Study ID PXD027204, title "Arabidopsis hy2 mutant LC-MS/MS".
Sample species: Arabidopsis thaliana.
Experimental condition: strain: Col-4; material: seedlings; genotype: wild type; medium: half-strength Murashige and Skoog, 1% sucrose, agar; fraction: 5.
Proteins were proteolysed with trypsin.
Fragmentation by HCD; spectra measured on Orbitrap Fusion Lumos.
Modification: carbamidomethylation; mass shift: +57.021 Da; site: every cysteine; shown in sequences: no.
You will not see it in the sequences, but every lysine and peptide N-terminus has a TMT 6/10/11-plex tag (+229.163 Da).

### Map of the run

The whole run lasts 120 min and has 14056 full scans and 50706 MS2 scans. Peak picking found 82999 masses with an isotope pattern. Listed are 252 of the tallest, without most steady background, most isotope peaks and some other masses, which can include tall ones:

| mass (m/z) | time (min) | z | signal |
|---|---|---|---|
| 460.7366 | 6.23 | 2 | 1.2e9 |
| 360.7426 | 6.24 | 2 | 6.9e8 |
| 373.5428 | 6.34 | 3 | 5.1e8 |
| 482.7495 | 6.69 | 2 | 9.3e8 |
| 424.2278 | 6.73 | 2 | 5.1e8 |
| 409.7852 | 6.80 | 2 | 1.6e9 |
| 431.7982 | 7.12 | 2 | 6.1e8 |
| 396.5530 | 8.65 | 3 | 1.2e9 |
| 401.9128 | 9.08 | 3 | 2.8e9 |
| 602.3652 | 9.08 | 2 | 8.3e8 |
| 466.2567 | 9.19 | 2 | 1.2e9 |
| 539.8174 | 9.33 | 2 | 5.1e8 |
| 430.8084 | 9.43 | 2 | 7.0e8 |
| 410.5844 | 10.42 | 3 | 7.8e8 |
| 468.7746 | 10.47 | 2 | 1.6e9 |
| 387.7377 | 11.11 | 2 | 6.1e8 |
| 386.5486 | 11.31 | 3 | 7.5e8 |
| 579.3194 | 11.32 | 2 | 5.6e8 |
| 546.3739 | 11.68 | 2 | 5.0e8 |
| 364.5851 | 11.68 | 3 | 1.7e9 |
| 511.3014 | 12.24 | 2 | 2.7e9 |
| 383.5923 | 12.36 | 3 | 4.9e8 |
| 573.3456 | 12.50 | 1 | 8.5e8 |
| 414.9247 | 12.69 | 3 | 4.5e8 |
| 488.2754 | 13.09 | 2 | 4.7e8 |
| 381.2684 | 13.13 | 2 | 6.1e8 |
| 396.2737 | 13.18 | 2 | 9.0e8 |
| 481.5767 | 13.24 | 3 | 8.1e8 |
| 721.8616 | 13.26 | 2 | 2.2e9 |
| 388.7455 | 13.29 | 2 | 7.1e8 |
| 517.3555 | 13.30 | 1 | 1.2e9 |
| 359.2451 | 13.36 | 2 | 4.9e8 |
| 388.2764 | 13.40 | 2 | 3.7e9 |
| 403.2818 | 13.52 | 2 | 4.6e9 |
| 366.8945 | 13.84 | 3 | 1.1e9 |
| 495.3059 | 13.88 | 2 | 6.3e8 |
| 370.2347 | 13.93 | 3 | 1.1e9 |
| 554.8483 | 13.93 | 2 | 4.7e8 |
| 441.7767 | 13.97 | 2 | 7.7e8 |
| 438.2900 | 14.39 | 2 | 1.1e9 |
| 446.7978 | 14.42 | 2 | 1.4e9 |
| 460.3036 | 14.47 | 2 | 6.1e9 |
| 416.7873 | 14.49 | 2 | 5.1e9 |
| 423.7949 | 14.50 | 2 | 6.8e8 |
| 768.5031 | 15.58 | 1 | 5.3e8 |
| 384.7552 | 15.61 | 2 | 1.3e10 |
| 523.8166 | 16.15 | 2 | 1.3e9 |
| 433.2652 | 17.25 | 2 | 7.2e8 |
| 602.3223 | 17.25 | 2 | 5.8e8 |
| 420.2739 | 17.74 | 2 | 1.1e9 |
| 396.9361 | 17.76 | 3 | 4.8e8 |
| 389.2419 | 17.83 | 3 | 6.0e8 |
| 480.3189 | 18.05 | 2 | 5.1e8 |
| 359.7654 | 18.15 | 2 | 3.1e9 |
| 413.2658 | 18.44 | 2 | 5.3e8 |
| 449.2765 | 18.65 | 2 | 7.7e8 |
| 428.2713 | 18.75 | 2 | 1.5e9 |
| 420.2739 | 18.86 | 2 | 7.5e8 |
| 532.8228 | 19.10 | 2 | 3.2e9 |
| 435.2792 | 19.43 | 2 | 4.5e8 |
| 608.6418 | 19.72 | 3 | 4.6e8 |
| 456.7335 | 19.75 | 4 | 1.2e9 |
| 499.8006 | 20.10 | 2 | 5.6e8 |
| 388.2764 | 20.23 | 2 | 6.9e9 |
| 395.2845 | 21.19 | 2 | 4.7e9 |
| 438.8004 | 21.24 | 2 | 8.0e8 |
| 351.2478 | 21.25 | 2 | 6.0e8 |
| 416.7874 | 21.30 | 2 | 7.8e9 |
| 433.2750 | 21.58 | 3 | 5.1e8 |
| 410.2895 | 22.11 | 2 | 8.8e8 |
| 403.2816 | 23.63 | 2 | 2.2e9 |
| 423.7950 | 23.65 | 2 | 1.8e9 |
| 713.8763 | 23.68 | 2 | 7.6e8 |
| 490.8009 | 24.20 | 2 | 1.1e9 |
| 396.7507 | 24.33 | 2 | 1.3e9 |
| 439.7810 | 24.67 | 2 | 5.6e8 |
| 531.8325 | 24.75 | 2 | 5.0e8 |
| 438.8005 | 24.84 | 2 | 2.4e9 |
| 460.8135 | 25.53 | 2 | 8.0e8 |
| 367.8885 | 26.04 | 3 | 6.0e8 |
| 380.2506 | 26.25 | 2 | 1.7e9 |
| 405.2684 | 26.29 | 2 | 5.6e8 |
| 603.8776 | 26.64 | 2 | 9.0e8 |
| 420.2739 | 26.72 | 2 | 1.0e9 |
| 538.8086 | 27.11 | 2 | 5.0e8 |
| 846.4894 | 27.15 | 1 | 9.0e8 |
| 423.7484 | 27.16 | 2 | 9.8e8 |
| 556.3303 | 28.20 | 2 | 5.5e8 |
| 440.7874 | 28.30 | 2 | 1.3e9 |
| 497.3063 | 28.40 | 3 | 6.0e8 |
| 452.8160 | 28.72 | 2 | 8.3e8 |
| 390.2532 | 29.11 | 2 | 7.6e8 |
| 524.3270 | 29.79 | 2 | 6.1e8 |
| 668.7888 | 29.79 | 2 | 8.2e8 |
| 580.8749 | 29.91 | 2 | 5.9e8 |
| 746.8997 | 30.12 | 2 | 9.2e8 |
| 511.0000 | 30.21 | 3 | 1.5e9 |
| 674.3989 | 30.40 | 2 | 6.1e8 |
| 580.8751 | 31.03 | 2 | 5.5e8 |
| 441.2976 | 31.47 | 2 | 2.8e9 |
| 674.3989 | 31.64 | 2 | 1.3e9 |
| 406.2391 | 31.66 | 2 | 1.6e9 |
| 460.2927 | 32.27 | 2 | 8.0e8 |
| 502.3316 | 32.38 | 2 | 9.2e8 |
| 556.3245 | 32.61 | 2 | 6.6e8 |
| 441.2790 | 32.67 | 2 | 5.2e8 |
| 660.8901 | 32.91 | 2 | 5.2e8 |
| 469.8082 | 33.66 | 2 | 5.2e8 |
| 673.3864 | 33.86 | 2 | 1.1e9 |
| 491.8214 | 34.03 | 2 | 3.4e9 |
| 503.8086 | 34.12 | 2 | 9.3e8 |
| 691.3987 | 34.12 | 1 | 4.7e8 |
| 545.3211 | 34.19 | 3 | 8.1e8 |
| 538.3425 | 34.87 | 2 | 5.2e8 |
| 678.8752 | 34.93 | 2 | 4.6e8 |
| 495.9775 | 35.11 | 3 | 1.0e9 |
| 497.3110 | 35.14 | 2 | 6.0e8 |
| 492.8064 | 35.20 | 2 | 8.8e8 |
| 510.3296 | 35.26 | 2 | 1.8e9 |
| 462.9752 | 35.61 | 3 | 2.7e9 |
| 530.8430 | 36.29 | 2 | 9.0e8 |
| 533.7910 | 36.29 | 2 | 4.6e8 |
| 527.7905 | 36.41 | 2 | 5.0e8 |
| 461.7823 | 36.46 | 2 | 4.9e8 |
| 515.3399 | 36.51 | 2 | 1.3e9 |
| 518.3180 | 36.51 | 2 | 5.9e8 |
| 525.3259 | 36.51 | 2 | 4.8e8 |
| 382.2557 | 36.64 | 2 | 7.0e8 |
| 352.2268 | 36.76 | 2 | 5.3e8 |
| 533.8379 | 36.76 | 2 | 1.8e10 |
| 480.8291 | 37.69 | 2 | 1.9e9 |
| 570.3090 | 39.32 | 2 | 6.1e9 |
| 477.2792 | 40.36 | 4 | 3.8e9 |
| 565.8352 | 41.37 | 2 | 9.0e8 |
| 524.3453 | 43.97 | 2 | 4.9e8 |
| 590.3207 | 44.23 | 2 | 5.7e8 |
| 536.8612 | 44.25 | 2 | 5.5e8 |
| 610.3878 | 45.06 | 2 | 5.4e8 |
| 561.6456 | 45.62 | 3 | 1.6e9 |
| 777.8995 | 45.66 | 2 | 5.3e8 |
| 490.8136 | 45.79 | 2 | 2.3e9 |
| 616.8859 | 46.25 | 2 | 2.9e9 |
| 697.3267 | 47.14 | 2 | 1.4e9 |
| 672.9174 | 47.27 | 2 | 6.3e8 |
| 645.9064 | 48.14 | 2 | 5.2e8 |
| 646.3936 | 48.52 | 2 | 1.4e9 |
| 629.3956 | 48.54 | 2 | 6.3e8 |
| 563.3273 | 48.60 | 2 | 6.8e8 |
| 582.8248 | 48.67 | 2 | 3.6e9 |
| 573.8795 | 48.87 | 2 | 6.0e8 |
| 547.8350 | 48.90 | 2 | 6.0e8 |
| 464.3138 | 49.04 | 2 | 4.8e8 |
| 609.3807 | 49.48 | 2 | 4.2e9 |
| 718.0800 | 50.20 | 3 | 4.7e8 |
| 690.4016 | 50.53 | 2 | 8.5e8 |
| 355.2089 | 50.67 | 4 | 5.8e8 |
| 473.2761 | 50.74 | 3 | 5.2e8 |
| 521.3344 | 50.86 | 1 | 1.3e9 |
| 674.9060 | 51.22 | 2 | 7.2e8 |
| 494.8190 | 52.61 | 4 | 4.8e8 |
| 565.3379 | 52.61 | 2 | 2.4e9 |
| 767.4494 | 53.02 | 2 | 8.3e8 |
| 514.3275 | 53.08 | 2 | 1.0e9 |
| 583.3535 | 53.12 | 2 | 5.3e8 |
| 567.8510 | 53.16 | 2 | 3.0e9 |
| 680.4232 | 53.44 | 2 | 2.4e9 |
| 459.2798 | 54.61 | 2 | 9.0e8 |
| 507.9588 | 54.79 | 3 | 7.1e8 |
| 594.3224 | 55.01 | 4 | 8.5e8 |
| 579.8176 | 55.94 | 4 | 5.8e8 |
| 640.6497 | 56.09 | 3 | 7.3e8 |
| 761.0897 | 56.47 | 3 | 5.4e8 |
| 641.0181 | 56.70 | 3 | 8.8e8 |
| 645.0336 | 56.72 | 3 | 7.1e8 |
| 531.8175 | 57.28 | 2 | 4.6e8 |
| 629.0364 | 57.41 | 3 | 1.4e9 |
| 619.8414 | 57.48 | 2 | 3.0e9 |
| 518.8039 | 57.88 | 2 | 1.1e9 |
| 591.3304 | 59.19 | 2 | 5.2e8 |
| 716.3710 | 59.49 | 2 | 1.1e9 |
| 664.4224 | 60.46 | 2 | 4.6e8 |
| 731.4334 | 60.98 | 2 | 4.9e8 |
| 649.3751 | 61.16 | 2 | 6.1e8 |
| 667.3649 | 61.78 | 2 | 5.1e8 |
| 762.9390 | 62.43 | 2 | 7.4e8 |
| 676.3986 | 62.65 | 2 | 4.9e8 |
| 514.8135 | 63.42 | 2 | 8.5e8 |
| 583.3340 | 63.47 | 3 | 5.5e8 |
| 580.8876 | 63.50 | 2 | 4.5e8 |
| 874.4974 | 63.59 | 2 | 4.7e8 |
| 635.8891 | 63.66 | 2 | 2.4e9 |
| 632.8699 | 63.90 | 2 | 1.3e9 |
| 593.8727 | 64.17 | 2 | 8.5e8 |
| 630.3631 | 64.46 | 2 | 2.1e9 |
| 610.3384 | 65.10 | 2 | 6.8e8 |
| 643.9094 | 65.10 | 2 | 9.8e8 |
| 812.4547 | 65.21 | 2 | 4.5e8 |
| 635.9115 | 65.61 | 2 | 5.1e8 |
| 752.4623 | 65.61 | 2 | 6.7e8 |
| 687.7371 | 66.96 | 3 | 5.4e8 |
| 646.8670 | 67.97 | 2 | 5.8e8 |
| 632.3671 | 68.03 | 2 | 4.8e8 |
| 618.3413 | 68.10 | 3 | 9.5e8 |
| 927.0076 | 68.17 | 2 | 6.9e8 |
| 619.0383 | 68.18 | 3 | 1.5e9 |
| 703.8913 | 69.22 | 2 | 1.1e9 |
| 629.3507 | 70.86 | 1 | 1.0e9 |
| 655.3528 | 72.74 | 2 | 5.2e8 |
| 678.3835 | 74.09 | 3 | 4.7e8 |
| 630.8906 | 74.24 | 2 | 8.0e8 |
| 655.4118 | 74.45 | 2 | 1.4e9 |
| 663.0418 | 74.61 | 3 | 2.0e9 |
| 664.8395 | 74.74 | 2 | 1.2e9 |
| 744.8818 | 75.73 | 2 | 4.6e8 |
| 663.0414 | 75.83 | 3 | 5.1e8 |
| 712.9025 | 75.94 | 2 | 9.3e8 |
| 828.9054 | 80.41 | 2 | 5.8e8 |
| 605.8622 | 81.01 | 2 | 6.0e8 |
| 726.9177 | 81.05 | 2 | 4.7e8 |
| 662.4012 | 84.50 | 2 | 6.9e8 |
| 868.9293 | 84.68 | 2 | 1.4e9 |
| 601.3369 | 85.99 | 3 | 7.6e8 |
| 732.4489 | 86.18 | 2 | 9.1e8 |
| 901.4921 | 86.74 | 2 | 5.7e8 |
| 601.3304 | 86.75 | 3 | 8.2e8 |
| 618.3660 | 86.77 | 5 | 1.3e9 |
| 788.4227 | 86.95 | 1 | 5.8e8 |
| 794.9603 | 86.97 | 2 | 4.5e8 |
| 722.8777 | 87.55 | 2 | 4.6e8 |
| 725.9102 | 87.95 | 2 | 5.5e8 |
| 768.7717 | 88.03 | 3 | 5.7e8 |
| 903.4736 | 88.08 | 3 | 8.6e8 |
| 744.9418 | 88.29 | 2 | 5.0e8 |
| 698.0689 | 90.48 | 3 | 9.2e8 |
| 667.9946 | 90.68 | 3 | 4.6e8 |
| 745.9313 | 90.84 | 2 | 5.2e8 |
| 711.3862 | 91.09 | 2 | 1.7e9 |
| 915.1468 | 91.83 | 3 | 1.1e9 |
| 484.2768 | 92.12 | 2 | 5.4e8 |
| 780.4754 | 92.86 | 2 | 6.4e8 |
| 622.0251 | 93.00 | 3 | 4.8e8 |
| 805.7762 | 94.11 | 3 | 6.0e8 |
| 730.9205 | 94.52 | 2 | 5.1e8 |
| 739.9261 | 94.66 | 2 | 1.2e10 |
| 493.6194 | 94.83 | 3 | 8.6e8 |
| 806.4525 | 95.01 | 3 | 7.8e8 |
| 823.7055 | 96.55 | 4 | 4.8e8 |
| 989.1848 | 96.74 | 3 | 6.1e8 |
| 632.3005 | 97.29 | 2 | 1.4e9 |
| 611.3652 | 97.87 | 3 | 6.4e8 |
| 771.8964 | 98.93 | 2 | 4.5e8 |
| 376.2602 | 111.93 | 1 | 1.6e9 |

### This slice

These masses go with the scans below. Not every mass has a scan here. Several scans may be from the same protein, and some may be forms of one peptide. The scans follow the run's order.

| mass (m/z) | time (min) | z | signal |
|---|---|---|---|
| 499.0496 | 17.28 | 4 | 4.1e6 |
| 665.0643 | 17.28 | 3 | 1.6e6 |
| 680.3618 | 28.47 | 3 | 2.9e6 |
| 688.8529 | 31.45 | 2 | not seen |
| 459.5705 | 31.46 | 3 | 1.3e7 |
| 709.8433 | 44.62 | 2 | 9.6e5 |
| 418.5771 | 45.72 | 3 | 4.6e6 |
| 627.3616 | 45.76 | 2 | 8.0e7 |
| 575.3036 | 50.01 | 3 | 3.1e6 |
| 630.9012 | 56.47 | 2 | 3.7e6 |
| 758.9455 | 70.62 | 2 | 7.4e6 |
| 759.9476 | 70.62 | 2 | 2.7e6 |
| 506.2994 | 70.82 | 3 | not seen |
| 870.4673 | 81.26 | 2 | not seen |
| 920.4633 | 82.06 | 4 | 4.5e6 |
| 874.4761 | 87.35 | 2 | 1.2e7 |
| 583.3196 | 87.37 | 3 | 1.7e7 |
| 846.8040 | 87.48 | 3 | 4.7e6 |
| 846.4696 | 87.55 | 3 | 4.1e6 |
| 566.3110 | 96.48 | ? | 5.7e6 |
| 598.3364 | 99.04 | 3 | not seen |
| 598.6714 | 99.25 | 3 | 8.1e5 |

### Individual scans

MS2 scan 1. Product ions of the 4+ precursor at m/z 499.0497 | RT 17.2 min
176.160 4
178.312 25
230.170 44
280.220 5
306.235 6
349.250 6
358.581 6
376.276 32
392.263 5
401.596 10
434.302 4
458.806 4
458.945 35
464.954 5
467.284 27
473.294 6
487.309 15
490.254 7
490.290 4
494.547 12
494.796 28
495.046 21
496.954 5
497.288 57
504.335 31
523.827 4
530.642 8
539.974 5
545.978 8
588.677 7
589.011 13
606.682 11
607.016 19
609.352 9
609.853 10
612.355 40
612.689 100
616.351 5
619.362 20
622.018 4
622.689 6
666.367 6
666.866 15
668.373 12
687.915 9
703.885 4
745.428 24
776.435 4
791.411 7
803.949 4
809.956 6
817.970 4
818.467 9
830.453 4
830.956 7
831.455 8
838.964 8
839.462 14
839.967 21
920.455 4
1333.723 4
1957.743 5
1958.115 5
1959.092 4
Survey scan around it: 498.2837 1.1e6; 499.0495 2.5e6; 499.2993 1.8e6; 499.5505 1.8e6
Proposed sequence: KKEEGDDQK
How sure: 0.99
Protein: Probable pre-mRNA-splicing factor ATP-dependent RNA helicase DEAH5 (At3g26560, Q38953)
Fragment matches: intact tag 230.170 | b3(3+) 358.581 | y1 376.276 | b4(3+) 401.596 | b6(3+) 458.945 | y2-NH3 487.309 | precursor-H2O(4+) 494.547 | precursor-NH3(4+) 494.796 | precursor-NH3(4+) iso1 495.046 | b7(3+) 497.288 | y2 504.335 | b8(3+) 539.974 | internal KEE 616.351 | y3 619.362 | b6(2+) 687.915 | y8(2+) 703.885 | b7(2+) 745.428 | y5 791.411 | y6 920.455

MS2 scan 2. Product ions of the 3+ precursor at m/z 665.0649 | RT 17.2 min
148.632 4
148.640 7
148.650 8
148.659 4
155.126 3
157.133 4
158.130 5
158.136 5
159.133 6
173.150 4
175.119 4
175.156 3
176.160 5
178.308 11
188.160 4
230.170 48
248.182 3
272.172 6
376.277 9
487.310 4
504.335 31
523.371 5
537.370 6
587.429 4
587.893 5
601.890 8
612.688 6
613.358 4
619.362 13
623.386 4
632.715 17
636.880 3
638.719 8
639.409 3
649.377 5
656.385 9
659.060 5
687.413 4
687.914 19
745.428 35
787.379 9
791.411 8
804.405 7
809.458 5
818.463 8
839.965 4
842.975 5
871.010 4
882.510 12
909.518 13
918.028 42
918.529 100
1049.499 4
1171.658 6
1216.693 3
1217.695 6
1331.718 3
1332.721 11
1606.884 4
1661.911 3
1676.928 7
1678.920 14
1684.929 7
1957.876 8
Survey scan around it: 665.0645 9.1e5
The same neutral mass as scan 1, at another charge and at about the same time. The peaks in common include that scan's b6(2+), b7(2+), y1, y2, y3 and y5.
Proposed sequence: KKEEGDDQK
How sure: 0.99
Protein: Probable pre-mRNA-splicing factor ATP-dependent RNA helicase DEAH5 (At3g26560, Q38953)
Fragment matches: intact tag 230.170 | y1 376.277 | y2-NH3 487.310 | y2 504.335 | b3(2+) 537.370 | b1 587.429 | b4(2+) 601.890 | y3 619.362 | precursor-H2O(3+) 659.060 | b6(2+) 687.914 | b7(2+) 745.428 | y5 791.411 | b8(2+) 809.458 | y7 1049.499

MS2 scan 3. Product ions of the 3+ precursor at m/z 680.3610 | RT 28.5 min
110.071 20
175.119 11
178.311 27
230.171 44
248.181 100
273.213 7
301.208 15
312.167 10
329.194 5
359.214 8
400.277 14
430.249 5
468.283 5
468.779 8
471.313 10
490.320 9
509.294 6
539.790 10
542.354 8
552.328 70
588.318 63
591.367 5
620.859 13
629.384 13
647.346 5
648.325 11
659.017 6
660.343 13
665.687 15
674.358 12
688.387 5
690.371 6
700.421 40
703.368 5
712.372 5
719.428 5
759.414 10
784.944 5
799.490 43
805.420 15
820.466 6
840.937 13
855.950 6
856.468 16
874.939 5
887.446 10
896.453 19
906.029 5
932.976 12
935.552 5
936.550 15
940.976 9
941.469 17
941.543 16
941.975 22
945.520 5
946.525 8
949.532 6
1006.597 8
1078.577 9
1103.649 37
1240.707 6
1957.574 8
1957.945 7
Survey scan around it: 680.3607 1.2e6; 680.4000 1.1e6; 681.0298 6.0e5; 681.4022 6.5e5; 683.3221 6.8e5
Proposed sequence: unassigned

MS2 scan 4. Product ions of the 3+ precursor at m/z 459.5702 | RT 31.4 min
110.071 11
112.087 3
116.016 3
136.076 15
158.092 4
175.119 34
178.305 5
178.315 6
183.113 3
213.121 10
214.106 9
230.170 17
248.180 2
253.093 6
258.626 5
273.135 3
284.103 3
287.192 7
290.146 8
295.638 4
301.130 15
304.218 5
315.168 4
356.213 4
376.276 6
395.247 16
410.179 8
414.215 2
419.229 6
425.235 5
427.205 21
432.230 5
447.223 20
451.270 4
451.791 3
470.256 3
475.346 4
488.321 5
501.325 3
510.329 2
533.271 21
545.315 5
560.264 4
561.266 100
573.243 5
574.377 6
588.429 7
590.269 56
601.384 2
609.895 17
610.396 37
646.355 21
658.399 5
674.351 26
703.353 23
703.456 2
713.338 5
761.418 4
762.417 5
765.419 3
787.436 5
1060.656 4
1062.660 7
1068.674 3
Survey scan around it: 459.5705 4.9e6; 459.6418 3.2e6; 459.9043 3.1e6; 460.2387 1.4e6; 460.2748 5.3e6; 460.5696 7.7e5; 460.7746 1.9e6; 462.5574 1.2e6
Proposed sequence: GCNLLYHDR
How sure: 0.99
Protein: Formate dehydrogenase, chloroplastic/mitochondrial (FDH1, Q9S7E4)
Fragment matches: imm(H) 110.071 | imm(R-NH3) 112.087 | imm(Y) 136.076 | y1-NH3 158.092 | y1 175.119 | y3(2+) 214.106 | intact tag 230.170 | internal HD 253.093 | internal YH-CO 273.135 | b1 287.192 | y2 290.146 | y4(2+) 295.638 | internal YH 301.130 | y3-NH3 410.179 | internal LYH 414.215 | a2 419.229 | y3 427.205 | b2 447.223 | a3 533.271 | b3 561.266 | y4-NH3 573.243 | y4 590.269 | a4 646.355 | b4 674.351 | y5 703.353 | b5 787.436

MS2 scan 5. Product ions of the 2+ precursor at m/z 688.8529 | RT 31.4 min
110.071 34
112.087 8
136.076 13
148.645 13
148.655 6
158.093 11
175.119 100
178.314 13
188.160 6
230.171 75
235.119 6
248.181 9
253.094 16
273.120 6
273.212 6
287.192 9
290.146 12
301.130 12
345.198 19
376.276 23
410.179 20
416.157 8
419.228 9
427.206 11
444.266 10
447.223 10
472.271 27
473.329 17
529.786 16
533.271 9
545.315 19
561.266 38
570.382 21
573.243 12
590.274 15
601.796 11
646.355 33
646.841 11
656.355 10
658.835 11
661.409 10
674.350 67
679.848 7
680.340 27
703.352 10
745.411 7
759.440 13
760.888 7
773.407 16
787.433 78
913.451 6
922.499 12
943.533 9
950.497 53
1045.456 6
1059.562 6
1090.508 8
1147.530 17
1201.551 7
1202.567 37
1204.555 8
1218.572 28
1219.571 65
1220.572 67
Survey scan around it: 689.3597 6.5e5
Same neutral mass as scan 4, at another charge and at about the same time. The peaks in common include scan 4's b3, b4, b5, y1, y2, y3, y4 and y5.
Proposed sequence: GCNLLYHDR
How sure: 0.99
Protein: Formate dehydrogenase, chloroplastic/mitochondrial (FDH1, Q9S7E4)
Fragment matches: imm(H) 110.071 | imm(R-NH3) 112.087 | imm(Y) 136.076 | y1-NH3 158.093 | y1 175.119 | intact tag 230.171 | internal HD 253.094 | y2-NH3 273.120 | b1 287.192 | y2 290.146 | internal YH 301.130 | y3-NH3 410.179 | internal YHD 416.157 | a2 419.228 | y3 427.206 | b2 447.223 | a3 533.271 | b3 561.266 | y4-NH3 573.243 | y4 590.274 | b8(2+) 601.796 | a4 646.355 | b4 674.350 | precursor-H2O(2+) 679.848 | precursor-NH3(2+) 680.340 | y5 703.352 | a5 759.440 | b5 787.433 | y7-NH3 913.451 | a6 922.499 | b6 950.497 | y8 1090.508

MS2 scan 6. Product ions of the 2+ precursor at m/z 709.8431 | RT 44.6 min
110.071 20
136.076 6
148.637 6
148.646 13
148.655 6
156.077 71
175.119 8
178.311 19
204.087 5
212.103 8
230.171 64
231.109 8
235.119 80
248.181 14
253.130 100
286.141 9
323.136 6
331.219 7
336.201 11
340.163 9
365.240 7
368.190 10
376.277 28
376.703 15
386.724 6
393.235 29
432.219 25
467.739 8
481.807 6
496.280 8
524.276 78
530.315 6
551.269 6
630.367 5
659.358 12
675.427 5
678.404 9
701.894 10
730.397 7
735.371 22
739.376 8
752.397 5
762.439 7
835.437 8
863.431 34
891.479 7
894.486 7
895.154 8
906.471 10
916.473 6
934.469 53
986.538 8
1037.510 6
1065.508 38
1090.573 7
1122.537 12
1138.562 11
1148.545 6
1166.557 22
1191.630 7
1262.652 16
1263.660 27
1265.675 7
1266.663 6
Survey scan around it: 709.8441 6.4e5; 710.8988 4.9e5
Proposed sequence: YMPNQAMTPH
How sure: 0.99
Protein: Formate dehydrogenase, chloroplastic/mitochondrial (FDH1, Q9S7E4)
Fragment matches: imm(H) 110.071 | imm(Y) 136.076 | y1 156.077 | internal PN 212.103 | intact tag 230.171 | y2-H2O 235.119 | y2 253.130 | internal PNQ 340.163 | a1 365.240 | b1 393.235 | a2 496.280 | b2 524.276 | b4 735.371 | a5 835.437 | b5 863.431 | a6 906.471 | b6 934.469 | a7 1037.510 | b7 1065.508 | a8 1138.562 | b8-H2O 1148.545 | b8 1166.557

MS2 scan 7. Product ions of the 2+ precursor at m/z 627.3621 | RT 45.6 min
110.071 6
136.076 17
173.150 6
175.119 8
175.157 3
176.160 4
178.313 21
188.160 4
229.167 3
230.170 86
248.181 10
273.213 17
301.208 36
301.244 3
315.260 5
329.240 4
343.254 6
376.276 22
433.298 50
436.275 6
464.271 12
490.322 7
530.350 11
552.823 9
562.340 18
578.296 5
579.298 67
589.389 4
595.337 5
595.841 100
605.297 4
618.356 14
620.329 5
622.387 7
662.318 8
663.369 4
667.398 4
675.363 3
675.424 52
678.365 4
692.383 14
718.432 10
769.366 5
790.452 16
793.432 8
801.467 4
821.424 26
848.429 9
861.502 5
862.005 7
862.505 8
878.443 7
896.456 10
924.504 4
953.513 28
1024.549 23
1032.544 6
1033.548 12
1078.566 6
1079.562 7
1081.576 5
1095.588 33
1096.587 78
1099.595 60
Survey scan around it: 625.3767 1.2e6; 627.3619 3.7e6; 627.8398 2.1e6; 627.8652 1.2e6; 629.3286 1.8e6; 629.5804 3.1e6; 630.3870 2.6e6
Proposed sequence: AYDLEGK
How sure: 0.99
Protein: Formate dehydrogenase, chloroplastic/mitochondrial (FDH1, Q9S7E4)
Fragment matches: imm(Y) 136.076 | intact tag 230.170 | a1 273.213 | b1 301.208 | y1 376.276 | y2 433.298 | a2 436.275 | b2 464.271 | y3 562.340 | b3 579.298 | precursor-H2O(2+) 618.356 | y4 675.424 | b4 692.383 | y5 790.452 | a5 793.432 | b5 821.424 | b6 878.443 | y6 953.513

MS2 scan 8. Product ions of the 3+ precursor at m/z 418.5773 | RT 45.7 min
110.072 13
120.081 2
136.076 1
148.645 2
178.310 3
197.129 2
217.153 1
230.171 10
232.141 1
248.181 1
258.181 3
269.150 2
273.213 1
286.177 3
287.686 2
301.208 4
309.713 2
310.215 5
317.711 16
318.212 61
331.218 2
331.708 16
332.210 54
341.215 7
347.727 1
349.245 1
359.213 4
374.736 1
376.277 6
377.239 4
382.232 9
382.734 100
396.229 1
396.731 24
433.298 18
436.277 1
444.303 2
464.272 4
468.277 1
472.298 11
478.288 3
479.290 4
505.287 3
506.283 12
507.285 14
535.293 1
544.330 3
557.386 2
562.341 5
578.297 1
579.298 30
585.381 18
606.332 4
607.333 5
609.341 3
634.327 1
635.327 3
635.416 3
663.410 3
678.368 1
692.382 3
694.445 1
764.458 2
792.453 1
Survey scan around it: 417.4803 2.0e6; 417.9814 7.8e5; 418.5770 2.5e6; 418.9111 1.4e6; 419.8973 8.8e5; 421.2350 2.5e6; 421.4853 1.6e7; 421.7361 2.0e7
The same neutral mass as scan 7, at another charge and at about the same time. Recurring here: that scan's b1, b2, b3, b4, y1, y2 and y3.
Proposed sequence: AYDLEGK
How sure: 0.90
Protein: Formate dehydrogenase, chloroplastic/mitochondrial (FDH1, Q9S7E4)
Fragment matches: imm(Y) 136.076 | y2(2+) 217.153 | intact tag 230.171 | a1 273.213 | b1 301.208 | y1 376.277 | y2 433.298 | a2 436.277 | b2 464.272 | y3-H2O 544.330 | y3 562.341 | b3 579.298 | b4 692.382

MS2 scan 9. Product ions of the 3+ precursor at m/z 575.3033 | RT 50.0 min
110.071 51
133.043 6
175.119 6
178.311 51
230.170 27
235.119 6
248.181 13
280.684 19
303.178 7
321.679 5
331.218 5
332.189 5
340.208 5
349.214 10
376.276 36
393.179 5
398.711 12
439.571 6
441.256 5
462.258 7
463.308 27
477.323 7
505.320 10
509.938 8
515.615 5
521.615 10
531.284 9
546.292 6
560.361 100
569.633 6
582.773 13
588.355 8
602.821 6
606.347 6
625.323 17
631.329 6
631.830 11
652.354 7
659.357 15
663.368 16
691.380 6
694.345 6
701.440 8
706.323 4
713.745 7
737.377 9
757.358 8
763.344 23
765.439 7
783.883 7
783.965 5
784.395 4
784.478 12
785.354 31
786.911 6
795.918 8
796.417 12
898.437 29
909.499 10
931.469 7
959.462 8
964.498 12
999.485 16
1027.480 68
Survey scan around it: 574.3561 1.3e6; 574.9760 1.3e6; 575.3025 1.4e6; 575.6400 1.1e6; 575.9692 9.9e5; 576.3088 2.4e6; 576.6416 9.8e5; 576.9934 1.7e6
Proposed sequence: MTYCLEHPSK
How sure: 0.98
Protein: SUMO-activating enzyme subunit 2 (SAE2, Q9SJT1)
Fragment matches: imm(H) 110.071 | imm(C(cam)) 133.043 | intact tag 230.170 | internal HP 235.119 | y3(2+) 280.684 | y4-H2O(2+) 340.208 | y4(2+) 349.214 | y1 376.276 | b2 462.258 | y2 463.308 | y3 560.361 | precursor-NH3(3+) 569.633 | b7(2+) 582.773 | b3 625.323 | y8(2+) 631.830 | a4 757.358 | b4 785.354 | b5 898.437 | a6 999.485 | b6 1027.480

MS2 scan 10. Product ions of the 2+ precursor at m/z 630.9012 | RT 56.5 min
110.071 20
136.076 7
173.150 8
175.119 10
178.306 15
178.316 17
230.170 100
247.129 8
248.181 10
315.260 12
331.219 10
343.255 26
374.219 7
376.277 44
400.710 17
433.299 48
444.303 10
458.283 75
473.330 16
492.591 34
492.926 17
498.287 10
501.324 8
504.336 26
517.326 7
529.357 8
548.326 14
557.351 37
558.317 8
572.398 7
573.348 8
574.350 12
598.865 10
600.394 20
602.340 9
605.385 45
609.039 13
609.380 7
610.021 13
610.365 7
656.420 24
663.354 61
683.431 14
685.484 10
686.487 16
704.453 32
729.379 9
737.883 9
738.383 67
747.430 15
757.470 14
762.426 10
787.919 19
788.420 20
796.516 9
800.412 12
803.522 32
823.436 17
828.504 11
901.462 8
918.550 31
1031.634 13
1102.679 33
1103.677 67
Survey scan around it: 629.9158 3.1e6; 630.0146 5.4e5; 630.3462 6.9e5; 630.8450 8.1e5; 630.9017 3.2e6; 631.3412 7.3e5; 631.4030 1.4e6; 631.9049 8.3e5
Proposed sequence: LDVVTAGK
How sure: 0.99
Protein: Probable pre-mRNA-splicing factor ATP-dependent RNA helicase DEAH5 (At3g26560, Q38953)
Fragment matches: intact tag 230.170 | a1 315.260 | b1 343.255 | y1 376.277 | y2 433.299 | b2 458.283 | y3 504.336 | a3 529.357 | b3 557.351 | y4 605.385 | b4 656.420 | y5 704.453 | b5 757.470 | y6 803.522 | b6 828.504 | y7 918.550

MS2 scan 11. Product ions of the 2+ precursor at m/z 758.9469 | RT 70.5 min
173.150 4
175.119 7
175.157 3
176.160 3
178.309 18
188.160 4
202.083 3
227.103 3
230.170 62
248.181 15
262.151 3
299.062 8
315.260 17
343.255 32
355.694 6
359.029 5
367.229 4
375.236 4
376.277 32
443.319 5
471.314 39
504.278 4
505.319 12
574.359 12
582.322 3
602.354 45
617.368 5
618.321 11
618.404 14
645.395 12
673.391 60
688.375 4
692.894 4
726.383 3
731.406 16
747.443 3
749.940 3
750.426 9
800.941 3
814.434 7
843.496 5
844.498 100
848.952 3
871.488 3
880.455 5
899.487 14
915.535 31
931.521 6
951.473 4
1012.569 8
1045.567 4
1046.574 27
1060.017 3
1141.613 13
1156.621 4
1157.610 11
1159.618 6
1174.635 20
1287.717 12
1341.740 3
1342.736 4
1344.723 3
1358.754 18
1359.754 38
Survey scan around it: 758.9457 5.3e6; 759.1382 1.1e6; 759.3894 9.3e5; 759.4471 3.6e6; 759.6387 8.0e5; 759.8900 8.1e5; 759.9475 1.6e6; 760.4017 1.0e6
Proposed sequence: LQMAPELEK
How sure: 0.99
Protein: Formate dehydrogenase, chloroplastic/mitochondrial (FDH1, Q9S7E4)
Fragment matches: internal PE 227.103 | intact tag 230.170 | a1 315.260 | b1 343.255 | y1 376.277 | a2 443.319 | b2 471.314 | y2 505.319 | a3 574.359 | b3 602.354 | y3 618.404 | a4 645.395 | b4 673.391 | y4 747.443 | precursor-H2O(2+) 749.940 | precursor-NH3(2+) 750.426 | y5 844.498 | a6 871.488 | b6 899.487 | y6 915.535 | b7 1012.569 | y7 1046.574 | b8 1141.613 | y8-H2O 1156.621 | y8-NH3 1157.610 | y8 1174.635

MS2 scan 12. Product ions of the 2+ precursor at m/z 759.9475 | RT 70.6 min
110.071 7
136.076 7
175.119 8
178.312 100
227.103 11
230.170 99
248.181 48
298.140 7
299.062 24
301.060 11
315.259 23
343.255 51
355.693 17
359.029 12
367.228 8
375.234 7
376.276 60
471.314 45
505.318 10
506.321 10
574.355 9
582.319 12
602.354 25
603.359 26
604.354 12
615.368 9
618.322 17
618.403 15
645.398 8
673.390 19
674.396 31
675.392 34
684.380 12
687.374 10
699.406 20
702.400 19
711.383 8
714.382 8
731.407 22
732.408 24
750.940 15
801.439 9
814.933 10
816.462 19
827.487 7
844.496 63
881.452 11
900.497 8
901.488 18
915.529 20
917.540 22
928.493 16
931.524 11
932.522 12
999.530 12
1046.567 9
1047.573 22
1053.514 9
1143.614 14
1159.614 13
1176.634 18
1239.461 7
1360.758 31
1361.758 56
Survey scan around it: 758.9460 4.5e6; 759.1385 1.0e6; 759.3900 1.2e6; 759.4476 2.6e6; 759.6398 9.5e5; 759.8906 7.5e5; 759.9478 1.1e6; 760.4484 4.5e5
Proposed sequence: LQMAPELEK at M+2
How sure: 0.99
Protein: Formate dehydrogenase, chloroplastic/mitochondrial (FDH1, Q9S7E4)
Fragment matches: intact tag 230.170 | internal APE 298.140 | a1 315.259 | b1 343.255 | y1 376.276 | b2 471.314 | y2 505.318 | y2 iso1 506.321 | a3 574.355 | b3 602.354 | b3 iso1 603.359 | y3 618.403 | a4 645.398 | b4 673.390 | b4 iso1 674.396 | y5 844.496 | y6 915.529 | y7 1046.567 | y7 iso1 1047.573

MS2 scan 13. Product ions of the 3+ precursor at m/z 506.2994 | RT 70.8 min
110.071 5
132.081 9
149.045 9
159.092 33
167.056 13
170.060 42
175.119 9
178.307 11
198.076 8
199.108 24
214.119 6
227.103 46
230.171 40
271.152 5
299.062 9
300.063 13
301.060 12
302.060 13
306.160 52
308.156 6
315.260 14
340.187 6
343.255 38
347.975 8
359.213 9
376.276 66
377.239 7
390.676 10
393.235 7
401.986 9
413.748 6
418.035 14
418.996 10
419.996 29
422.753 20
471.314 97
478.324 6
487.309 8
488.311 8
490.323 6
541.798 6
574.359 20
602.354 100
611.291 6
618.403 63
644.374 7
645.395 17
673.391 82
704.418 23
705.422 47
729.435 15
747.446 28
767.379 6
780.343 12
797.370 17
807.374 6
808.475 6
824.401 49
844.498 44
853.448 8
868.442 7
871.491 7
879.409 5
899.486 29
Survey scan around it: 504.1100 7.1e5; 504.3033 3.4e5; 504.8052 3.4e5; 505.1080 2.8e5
Same neutral mass as scan 11, at another charge and at about the same time. The peaks in common include that scan's b2, b3, b4, b6, y1, y3, y4 and y5.
Proposed sequence: LQMAPELEK
How sure: 0.99
Protein: Formate dehydrogenase, chloroplastic/mitochondrial (FDH1, Q9S7E4)
Fragment matches: internal PE-CO 199.108 | internal PE 227.103 | intact tag 230.171 | a1 315.260 | internal PEL 340.187 | b1 343.255 | y1 376.276 | y5-H2O(2+) 413.748 | y5(2+) 422.753 | b2 471.314 | y2-H2O 487.309 | a3 574.359 | b3 602.354 | y3 618.403 | a4 645.395 | b4 673.391 | y4-H2O 729.435 | y4 747.446 | y5 844.498 | a6 871.491 | b6 899.486

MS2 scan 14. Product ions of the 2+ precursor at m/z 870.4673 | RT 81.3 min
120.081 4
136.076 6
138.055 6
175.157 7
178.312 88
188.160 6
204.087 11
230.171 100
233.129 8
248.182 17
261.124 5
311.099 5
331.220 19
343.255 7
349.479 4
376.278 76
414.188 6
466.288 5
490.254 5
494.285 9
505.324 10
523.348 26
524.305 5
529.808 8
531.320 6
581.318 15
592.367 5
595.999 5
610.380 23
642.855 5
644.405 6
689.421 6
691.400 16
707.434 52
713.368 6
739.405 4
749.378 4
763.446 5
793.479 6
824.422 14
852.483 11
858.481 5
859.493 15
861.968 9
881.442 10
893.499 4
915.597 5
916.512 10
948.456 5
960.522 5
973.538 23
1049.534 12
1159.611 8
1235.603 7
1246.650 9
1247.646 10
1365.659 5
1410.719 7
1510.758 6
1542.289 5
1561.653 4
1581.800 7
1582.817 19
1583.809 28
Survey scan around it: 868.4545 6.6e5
Proposed sequence: TYSWGGPAWEK
How sure: 0.99
Protein: UDP-glucuronate 4-epimerase 2 (GAE2, Q9LPC1) (or a close relative)
Fragment matches: imm(Y) 136.076 | intact tag 230.171 | b1 331.220 | y1 376.278 | a2 466.288 | b2 494.285 | y2 505.324 | b3 581.318 | y3 691.400 | b5 824.422 | y5 859.493 | b6 881.442 | y6 916.512 | y7 973.538 | b8 1049.534 | y8 1159.611 | b9 1235.603 | y9 1246.650 | y9 iso1 1247.646

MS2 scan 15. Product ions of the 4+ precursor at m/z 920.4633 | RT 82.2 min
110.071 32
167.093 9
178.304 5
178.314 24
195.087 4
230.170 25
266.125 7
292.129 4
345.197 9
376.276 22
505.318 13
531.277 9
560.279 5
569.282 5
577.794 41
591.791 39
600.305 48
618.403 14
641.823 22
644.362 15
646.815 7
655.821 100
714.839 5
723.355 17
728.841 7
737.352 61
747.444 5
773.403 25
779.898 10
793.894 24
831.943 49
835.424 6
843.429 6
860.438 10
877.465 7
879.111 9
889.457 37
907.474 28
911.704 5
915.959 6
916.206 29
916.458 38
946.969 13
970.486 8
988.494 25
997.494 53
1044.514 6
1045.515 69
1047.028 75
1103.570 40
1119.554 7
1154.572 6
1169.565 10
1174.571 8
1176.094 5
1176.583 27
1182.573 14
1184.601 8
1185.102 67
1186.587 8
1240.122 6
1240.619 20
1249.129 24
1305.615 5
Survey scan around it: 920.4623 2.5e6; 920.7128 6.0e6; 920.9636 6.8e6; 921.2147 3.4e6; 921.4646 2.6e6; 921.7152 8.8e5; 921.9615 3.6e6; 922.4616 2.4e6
Proposed sequence: DWLESQGHQYIVTDDKEGPDCELEK
How sure: 0.99
Protein: Formate dehydrogenase, chloroplastic/mitochondrial (FDH1, Q9S7E4)
Fragment matches: imm(H) 110.071 | internal GH-CO 167.093 | internal GH 195.087 | intact tag 230.170 | internal HQ 266.125 | internal QY 292.129 | b1 345.197 | y1 376.276 | y2 505.318 | b2 531.277 | y7(2+) 560.279 | b8(2+) 591.791 | y3 618.403 | b3 644.362 | b9-H2O(2+) 646.815 | b9(2+) 655.821 | b10-NH3(2+) 728.841 | b10(2+) 737.352 | y4 747.444 | b4 773.403 | b11(2+) 793.894 | y10(2+) 831.943 | b12(2+) 843.429 | b5 860.438 | y11(2+) 889.457 | y5 907.474 | precursor-H2O(4+) 915.959 | precursor-NH3(4+) 916.206 | precursor-NH3(4+) iso1 916.458 | y12(2+) 946.969 | b6-H2O 970.486 | b6 988.494 | y13(2+) 997.494 | b7 1045.515 | y14(2+) 1047.028 | y15(2+) 1103.570 | y7 1119.554 | y16-H2O(2+) 1176.094 | y8 1176.583 | b8 1182.573 | y16(2+) 1185.102 | y17-H2O(2+) 1240.122 | y17-NH3(2+) 1240.619 | y17(2+) 1249.129 | y9 1305.615

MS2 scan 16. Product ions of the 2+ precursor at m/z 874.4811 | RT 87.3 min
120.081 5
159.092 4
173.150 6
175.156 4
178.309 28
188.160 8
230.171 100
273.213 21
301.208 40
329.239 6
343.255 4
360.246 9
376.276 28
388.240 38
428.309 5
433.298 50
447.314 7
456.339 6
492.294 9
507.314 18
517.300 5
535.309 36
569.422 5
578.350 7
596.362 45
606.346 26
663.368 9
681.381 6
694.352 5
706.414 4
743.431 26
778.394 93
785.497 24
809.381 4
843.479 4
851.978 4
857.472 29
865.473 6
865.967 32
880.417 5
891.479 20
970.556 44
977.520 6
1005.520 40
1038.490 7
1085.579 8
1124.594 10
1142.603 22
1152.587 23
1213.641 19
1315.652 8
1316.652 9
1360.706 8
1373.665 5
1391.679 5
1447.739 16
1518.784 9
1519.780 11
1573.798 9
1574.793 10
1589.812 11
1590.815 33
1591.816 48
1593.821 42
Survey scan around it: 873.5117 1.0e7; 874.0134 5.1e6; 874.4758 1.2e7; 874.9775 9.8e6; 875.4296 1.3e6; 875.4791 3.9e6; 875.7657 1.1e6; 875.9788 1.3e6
Proposed sequence: ASFAGDLNFYGK
How sure: 0.90
Protein: Methylmalonate-semialdehyde dehydrogenase [acylating], mitochondrial (ALDH6B2, Q0WM29)
Fragment matches: imm(F) 120.081 | intact tag 230.171 | a1 273.213 | b1 301.208 | a2 360.246 | y1 376.276 | b2 388.240 | y2 433.298 | a3 507.314 | b3-H2O 517.300 | b3 535.309 | y3-H2O 578.350 | y3 596.362 | b4 606.346 | b5 663.368 | y4 743.431 | b6 778.394 | y5 857.472 | precursor-H2O(2+) 865.473 | precursor-NH3(2+) 865.967 | b7 891.479 | y6 970.556 | a8 977.520 | b8 1005.520 | y7 1085.579 | y8-H2O 1124.594 | y8 1142.603 | b9 1152.587 | y9 1213.641 | b10 1315.652 | b10 iso1 1316.652 | y10 1360.706 | y11 1447.739
Probably mixed in: ILITDPNNSADSDSAADSDGFLR (3+, m/z 875.10): b2 456.339 | y4 492.294 | b3 569.422 | y6 694.352 | b5 785.497 | y7 809.381 | y8 880.417 | y10 1038.490

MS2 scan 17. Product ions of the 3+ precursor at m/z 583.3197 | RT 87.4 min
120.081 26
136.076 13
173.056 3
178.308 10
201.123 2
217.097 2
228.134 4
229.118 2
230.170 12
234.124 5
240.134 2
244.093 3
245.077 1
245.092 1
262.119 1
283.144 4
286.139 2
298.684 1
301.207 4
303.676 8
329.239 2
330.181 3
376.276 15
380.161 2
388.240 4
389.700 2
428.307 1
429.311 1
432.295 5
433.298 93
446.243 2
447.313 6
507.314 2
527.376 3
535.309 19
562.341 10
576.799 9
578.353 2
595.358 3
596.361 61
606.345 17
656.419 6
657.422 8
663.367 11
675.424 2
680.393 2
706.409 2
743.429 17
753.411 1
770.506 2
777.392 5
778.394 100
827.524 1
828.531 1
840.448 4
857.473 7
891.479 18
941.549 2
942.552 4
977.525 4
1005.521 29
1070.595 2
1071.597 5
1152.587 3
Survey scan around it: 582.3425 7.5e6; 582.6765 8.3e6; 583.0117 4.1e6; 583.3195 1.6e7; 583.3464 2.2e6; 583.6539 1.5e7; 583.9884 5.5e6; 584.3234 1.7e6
Same neutral mass as scan 16, in a different charge state and at about the same time. The peaks in common include scan 16's b7, b8, b9, y1, y2, y3, y4 and y5.
Proposed sequence: ASFAGDLNFYGK
How sure: 0.99
Protein: Methylmalonate-semialdehyde dehydrogenase [acylating], mitochondrial (ALDH6B2, Q0WM29)
Fragment matches: imm(F) 120.081 | imm(Y) 136.076 | internal GD 173.056 | internal DL-CO 201.123 | internal LN 228.134 | internal DL 229.118 | intact tag 230.170 | internal NF-CO 234.124 | internal AGD 244.093 | internal NF 262.119 | internal GDL 286.139 | y3(2+) 298.684 | b1 301.207 | y1 376.276 | b2 388.240 | y2 433.298 | a3 507.314 | b3 535.309 | y3-H2O 578.353 | y3 596.361 | b4 606.345 | b5 663.367 | y4 743.429 | b6 778.394 | y5-NH3 840.448 | y5 857.473 | b7 891.479 | a8 977.525 | b8 1005.521 | b9 1152.587
Probably mixed in: VVVELGDEIDAK (3+, m/z 582.34): b2 428.307 | y2 447.313 | b3 527.376 | y3 562.341 | b4 656.419 | y4 675.424 | b7 941.549 | b8 1070.595

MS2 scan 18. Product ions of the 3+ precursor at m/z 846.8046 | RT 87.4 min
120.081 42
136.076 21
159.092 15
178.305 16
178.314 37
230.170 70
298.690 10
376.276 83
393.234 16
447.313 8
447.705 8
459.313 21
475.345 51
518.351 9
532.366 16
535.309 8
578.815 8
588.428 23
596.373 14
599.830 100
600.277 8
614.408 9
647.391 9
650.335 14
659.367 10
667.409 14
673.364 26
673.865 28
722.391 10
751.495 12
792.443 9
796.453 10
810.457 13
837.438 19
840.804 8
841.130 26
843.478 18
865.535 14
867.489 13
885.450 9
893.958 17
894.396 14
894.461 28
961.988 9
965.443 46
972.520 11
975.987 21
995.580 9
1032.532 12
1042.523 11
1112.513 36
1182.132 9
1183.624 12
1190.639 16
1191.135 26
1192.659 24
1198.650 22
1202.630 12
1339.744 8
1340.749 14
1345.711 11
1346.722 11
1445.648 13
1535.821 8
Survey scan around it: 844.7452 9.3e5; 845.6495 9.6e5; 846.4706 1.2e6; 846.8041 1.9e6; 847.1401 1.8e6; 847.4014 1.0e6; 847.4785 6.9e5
Proposed sequence: YFKGEDFPTENYIVK at M+1
How sure: 0.99
Protein: Formate dehydrogenase, chloroplastic/mitochondrial (FDH1, Q9S7E4)
Fragment matches: imm(F) 120.081 | imm(Y) 136.076 | intact tag 230.170 | y1 376.276 | b1 393.234 | y2 475.345 | y3 588.428 | b6(2+) 599.830 | b7(2+) 673.364 | b7(2+) iso1 673.865 | y4 751.495 | y5 865.535 | b11-NH3(2+) 885.450 | b11(2+) 893.958 | b11(2+) iso1 894.461 | b6 1198.650 | y9 1339.744 | y9 iso1 1340.749 | b7 1345.711 | b7 iso1 1346.722

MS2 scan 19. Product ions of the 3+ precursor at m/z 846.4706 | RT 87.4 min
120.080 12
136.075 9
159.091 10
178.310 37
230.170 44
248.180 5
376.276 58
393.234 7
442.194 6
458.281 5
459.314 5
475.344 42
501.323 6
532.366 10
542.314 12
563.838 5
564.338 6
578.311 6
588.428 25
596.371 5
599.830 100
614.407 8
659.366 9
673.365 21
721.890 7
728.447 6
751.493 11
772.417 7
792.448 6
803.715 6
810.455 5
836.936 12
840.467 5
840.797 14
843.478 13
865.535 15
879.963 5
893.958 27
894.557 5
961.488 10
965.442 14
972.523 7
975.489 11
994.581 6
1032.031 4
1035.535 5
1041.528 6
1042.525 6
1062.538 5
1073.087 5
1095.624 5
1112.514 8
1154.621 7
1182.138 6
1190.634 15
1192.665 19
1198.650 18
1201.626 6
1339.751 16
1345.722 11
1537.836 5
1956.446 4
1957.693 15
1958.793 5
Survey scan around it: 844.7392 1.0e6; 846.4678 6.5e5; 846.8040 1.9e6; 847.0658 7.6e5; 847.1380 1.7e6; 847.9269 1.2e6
Proposed sequence: YFKGEDFPTENYIVK
How sure: 0.99
Protein: Formate dehydrogenase, chloroplastic/mitochondrial (FDH1, Q9S7E4)
Fragment matches: imm(F) 120.080 | imm(Y) 136.075 | intact tag 230.170 | y1 376.276 | b1 393.234 | internal PTEN 442.194 | y2 475.344 | b5(2+) 542.314 | y3 588.428 | b6(2+) 599.830 | b7(2+) 673.365 | b8(2+) 721.890 | y4 751.493 | b9(2+) 772.417 | b10(2+) 836.936 | precursor-H2O(3+) 840.467 | precursor-NH3(3+) 840.797 | y5 865.535 | b11(2+) 893.958 | b12(2+) 975.489 | y6 994.581 | b13(2+) 1032.031 | y14(2+) 1073.087 | y7 1095.624 | b6 1198.650 | y9 1339.751 | b7 1345.722

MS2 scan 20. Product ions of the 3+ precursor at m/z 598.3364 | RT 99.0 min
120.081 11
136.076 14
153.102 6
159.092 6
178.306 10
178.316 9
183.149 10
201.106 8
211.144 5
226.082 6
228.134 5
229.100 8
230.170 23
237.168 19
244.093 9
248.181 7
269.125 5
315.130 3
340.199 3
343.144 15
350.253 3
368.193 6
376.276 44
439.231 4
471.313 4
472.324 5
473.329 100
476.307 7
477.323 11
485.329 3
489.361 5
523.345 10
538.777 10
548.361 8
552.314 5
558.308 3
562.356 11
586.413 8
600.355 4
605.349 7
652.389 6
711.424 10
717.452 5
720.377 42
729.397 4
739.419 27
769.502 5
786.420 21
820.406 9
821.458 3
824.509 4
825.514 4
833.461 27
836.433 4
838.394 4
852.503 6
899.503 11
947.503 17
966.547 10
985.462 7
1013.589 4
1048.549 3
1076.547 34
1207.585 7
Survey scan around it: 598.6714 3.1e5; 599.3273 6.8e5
Proposed sequence: FVEDLNEMLPK
How sure: 0.99
Protein: Formate dehydrogenase, chloroplastic/mitochondrial (FDH1, Q9S7E4)
Fragment matches: imm(F) 120.081 | internal LP-CO 183.149 | internal LP 211.144 | internal NE-H2O 226.082 | internal LN 228.134 | intact tag 230.170 | y2(2+) 237.168 | internal NE 244.093 | y1 376.276 | y2 473.329 | b2 476.307 | y3 586.413 | b3 605.349 | y4 717.452 | b4 720.377 | b5 833.461 | b6 947.503 | a7 1048.549 | b7 1076.547 | b8 1207.585

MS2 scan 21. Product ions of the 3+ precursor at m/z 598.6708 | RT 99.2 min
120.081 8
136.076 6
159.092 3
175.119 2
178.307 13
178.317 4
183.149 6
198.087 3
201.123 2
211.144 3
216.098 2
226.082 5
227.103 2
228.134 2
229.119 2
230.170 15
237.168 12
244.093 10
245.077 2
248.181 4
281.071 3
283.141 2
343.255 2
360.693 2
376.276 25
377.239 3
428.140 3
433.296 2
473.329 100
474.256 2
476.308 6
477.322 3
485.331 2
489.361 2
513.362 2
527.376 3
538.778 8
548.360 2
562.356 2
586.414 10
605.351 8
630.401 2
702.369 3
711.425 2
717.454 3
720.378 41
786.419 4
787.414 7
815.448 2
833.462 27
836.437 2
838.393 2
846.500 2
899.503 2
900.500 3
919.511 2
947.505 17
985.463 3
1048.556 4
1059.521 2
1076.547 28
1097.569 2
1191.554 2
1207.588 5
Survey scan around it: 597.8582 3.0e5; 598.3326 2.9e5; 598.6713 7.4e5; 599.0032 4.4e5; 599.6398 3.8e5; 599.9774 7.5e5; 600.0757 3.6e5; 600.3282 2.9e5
Proposed sequence: FVEDLNEMLPK at M+1
How sure: 0.99
Protein: Formate dehydrogenase, chloroplastic/mitochondrial (FDH1, Q9S7E4)
Fragment matches: imm(F) 120.081 | internal LP-CO 183.149 | internal VE-CO 201.123 | internal LP 211.144 | internal NE-CO 216.098 | internal NE-H2O 226.082 | internal LN 228.134 | internal VE 229.119 | intact tag 230.170 | y2(2+) 237.168 | internal NE 244.093 | internal ED 245.077 | y1 376.276 | b1 377.239 | y2 473.329 | b2 476.308 | y3 586.414 | b3 605.351 | b4-H2O 702.369 | y4 717.454 | b4 720.378 | b5-H2O 815.448 | b5 833.462 | y5 846.500 | a6 919.511 | b6 947.505 | a7 1048.556 | b7-NH3 1059.521 | b7 1076.547 | b8 1207.588

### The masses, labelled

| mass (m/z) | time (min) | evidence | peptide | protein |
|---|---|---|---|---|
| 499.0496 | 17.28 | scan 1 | KKEEGDDQK | At3g26560 |
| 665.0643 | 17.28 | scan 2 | KKEEGDDQK | At3g26560 |
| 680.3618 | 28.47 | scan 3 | unknown | - |
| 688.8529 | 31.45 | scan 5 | GCNLLYHDR | FDH1 |
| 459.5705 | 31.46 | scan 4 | GCNLLYHDR | FDH1 |
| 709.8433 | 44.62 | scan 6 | YMPNQAMTPH | FDH1 |
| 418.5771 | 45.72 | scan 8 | AYDLEGK | FDH1 |
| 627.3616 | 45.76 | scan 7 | AYDLEGK | FDH1 |
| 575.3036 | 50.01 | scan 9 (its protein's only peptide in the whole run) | MTYCLEHPSK | SAE2 (rests on one peptide) |
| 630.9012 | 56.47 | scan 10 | LDVVTAGK | At3g26560 |
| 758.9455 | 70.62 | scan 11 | LQMAPELEK | FDH1 |
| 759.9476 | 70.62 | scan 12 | LQMAPELEK at M+2 | FDH1 |
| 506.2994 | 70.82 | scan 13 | LQMAPELEK | FDH1 |
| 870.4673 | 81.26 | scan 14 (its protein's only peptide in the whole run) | TYSWGGPAWEK | GAE2 (or a close relative) (rests on one peptide) |
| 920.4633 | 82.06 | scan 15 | DWLESQGHQYIVTDDKEGPDCELEK | FDH1 |
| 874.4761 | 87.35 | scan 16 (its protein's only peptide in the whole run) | ASFAGDLNFYGK | ALDH6B2 (rests on one peptide) |
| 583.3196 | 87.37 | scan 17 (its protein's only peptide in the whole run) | ASFAGDLNFYGK | ALDH6B2 (rests on one peptide) |
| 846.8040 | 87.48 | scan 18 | YFKGEDFPTENYIVK at M+1 | FDH1 |
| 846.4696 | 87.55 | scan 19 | YFKGEDFPTENYIVK | FDH1 |
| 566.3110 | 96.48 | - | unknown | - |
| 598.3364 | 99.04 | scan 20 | FVEDLNEMLPK | FDH1 |
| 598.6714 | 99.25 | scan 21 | FVEDLNEMLPK at M+1 | FDH1 |

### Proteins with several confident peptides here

- Scans 1, 2 and 10: 2 peptides of Probable pre-mRNA-splicing factor ATP-dependent RNA helicase DEAH5 (At3g26560, Q38953). These scans cover residues 86-94 and 1041-1048 of its 1168 residues.
- Scans 4, 5, 6, 7, 8, 11, 12, 13, 15, 18, 19, 20 and 21: 7 peptides of Formate dehydrogenase, chloroplastic/mitochondrial (FDH1, Q9S7E4). These scans cover residues 67-91, 192-198, 220-237, 243-253, 329-338 and 361-375 of its 384 residues.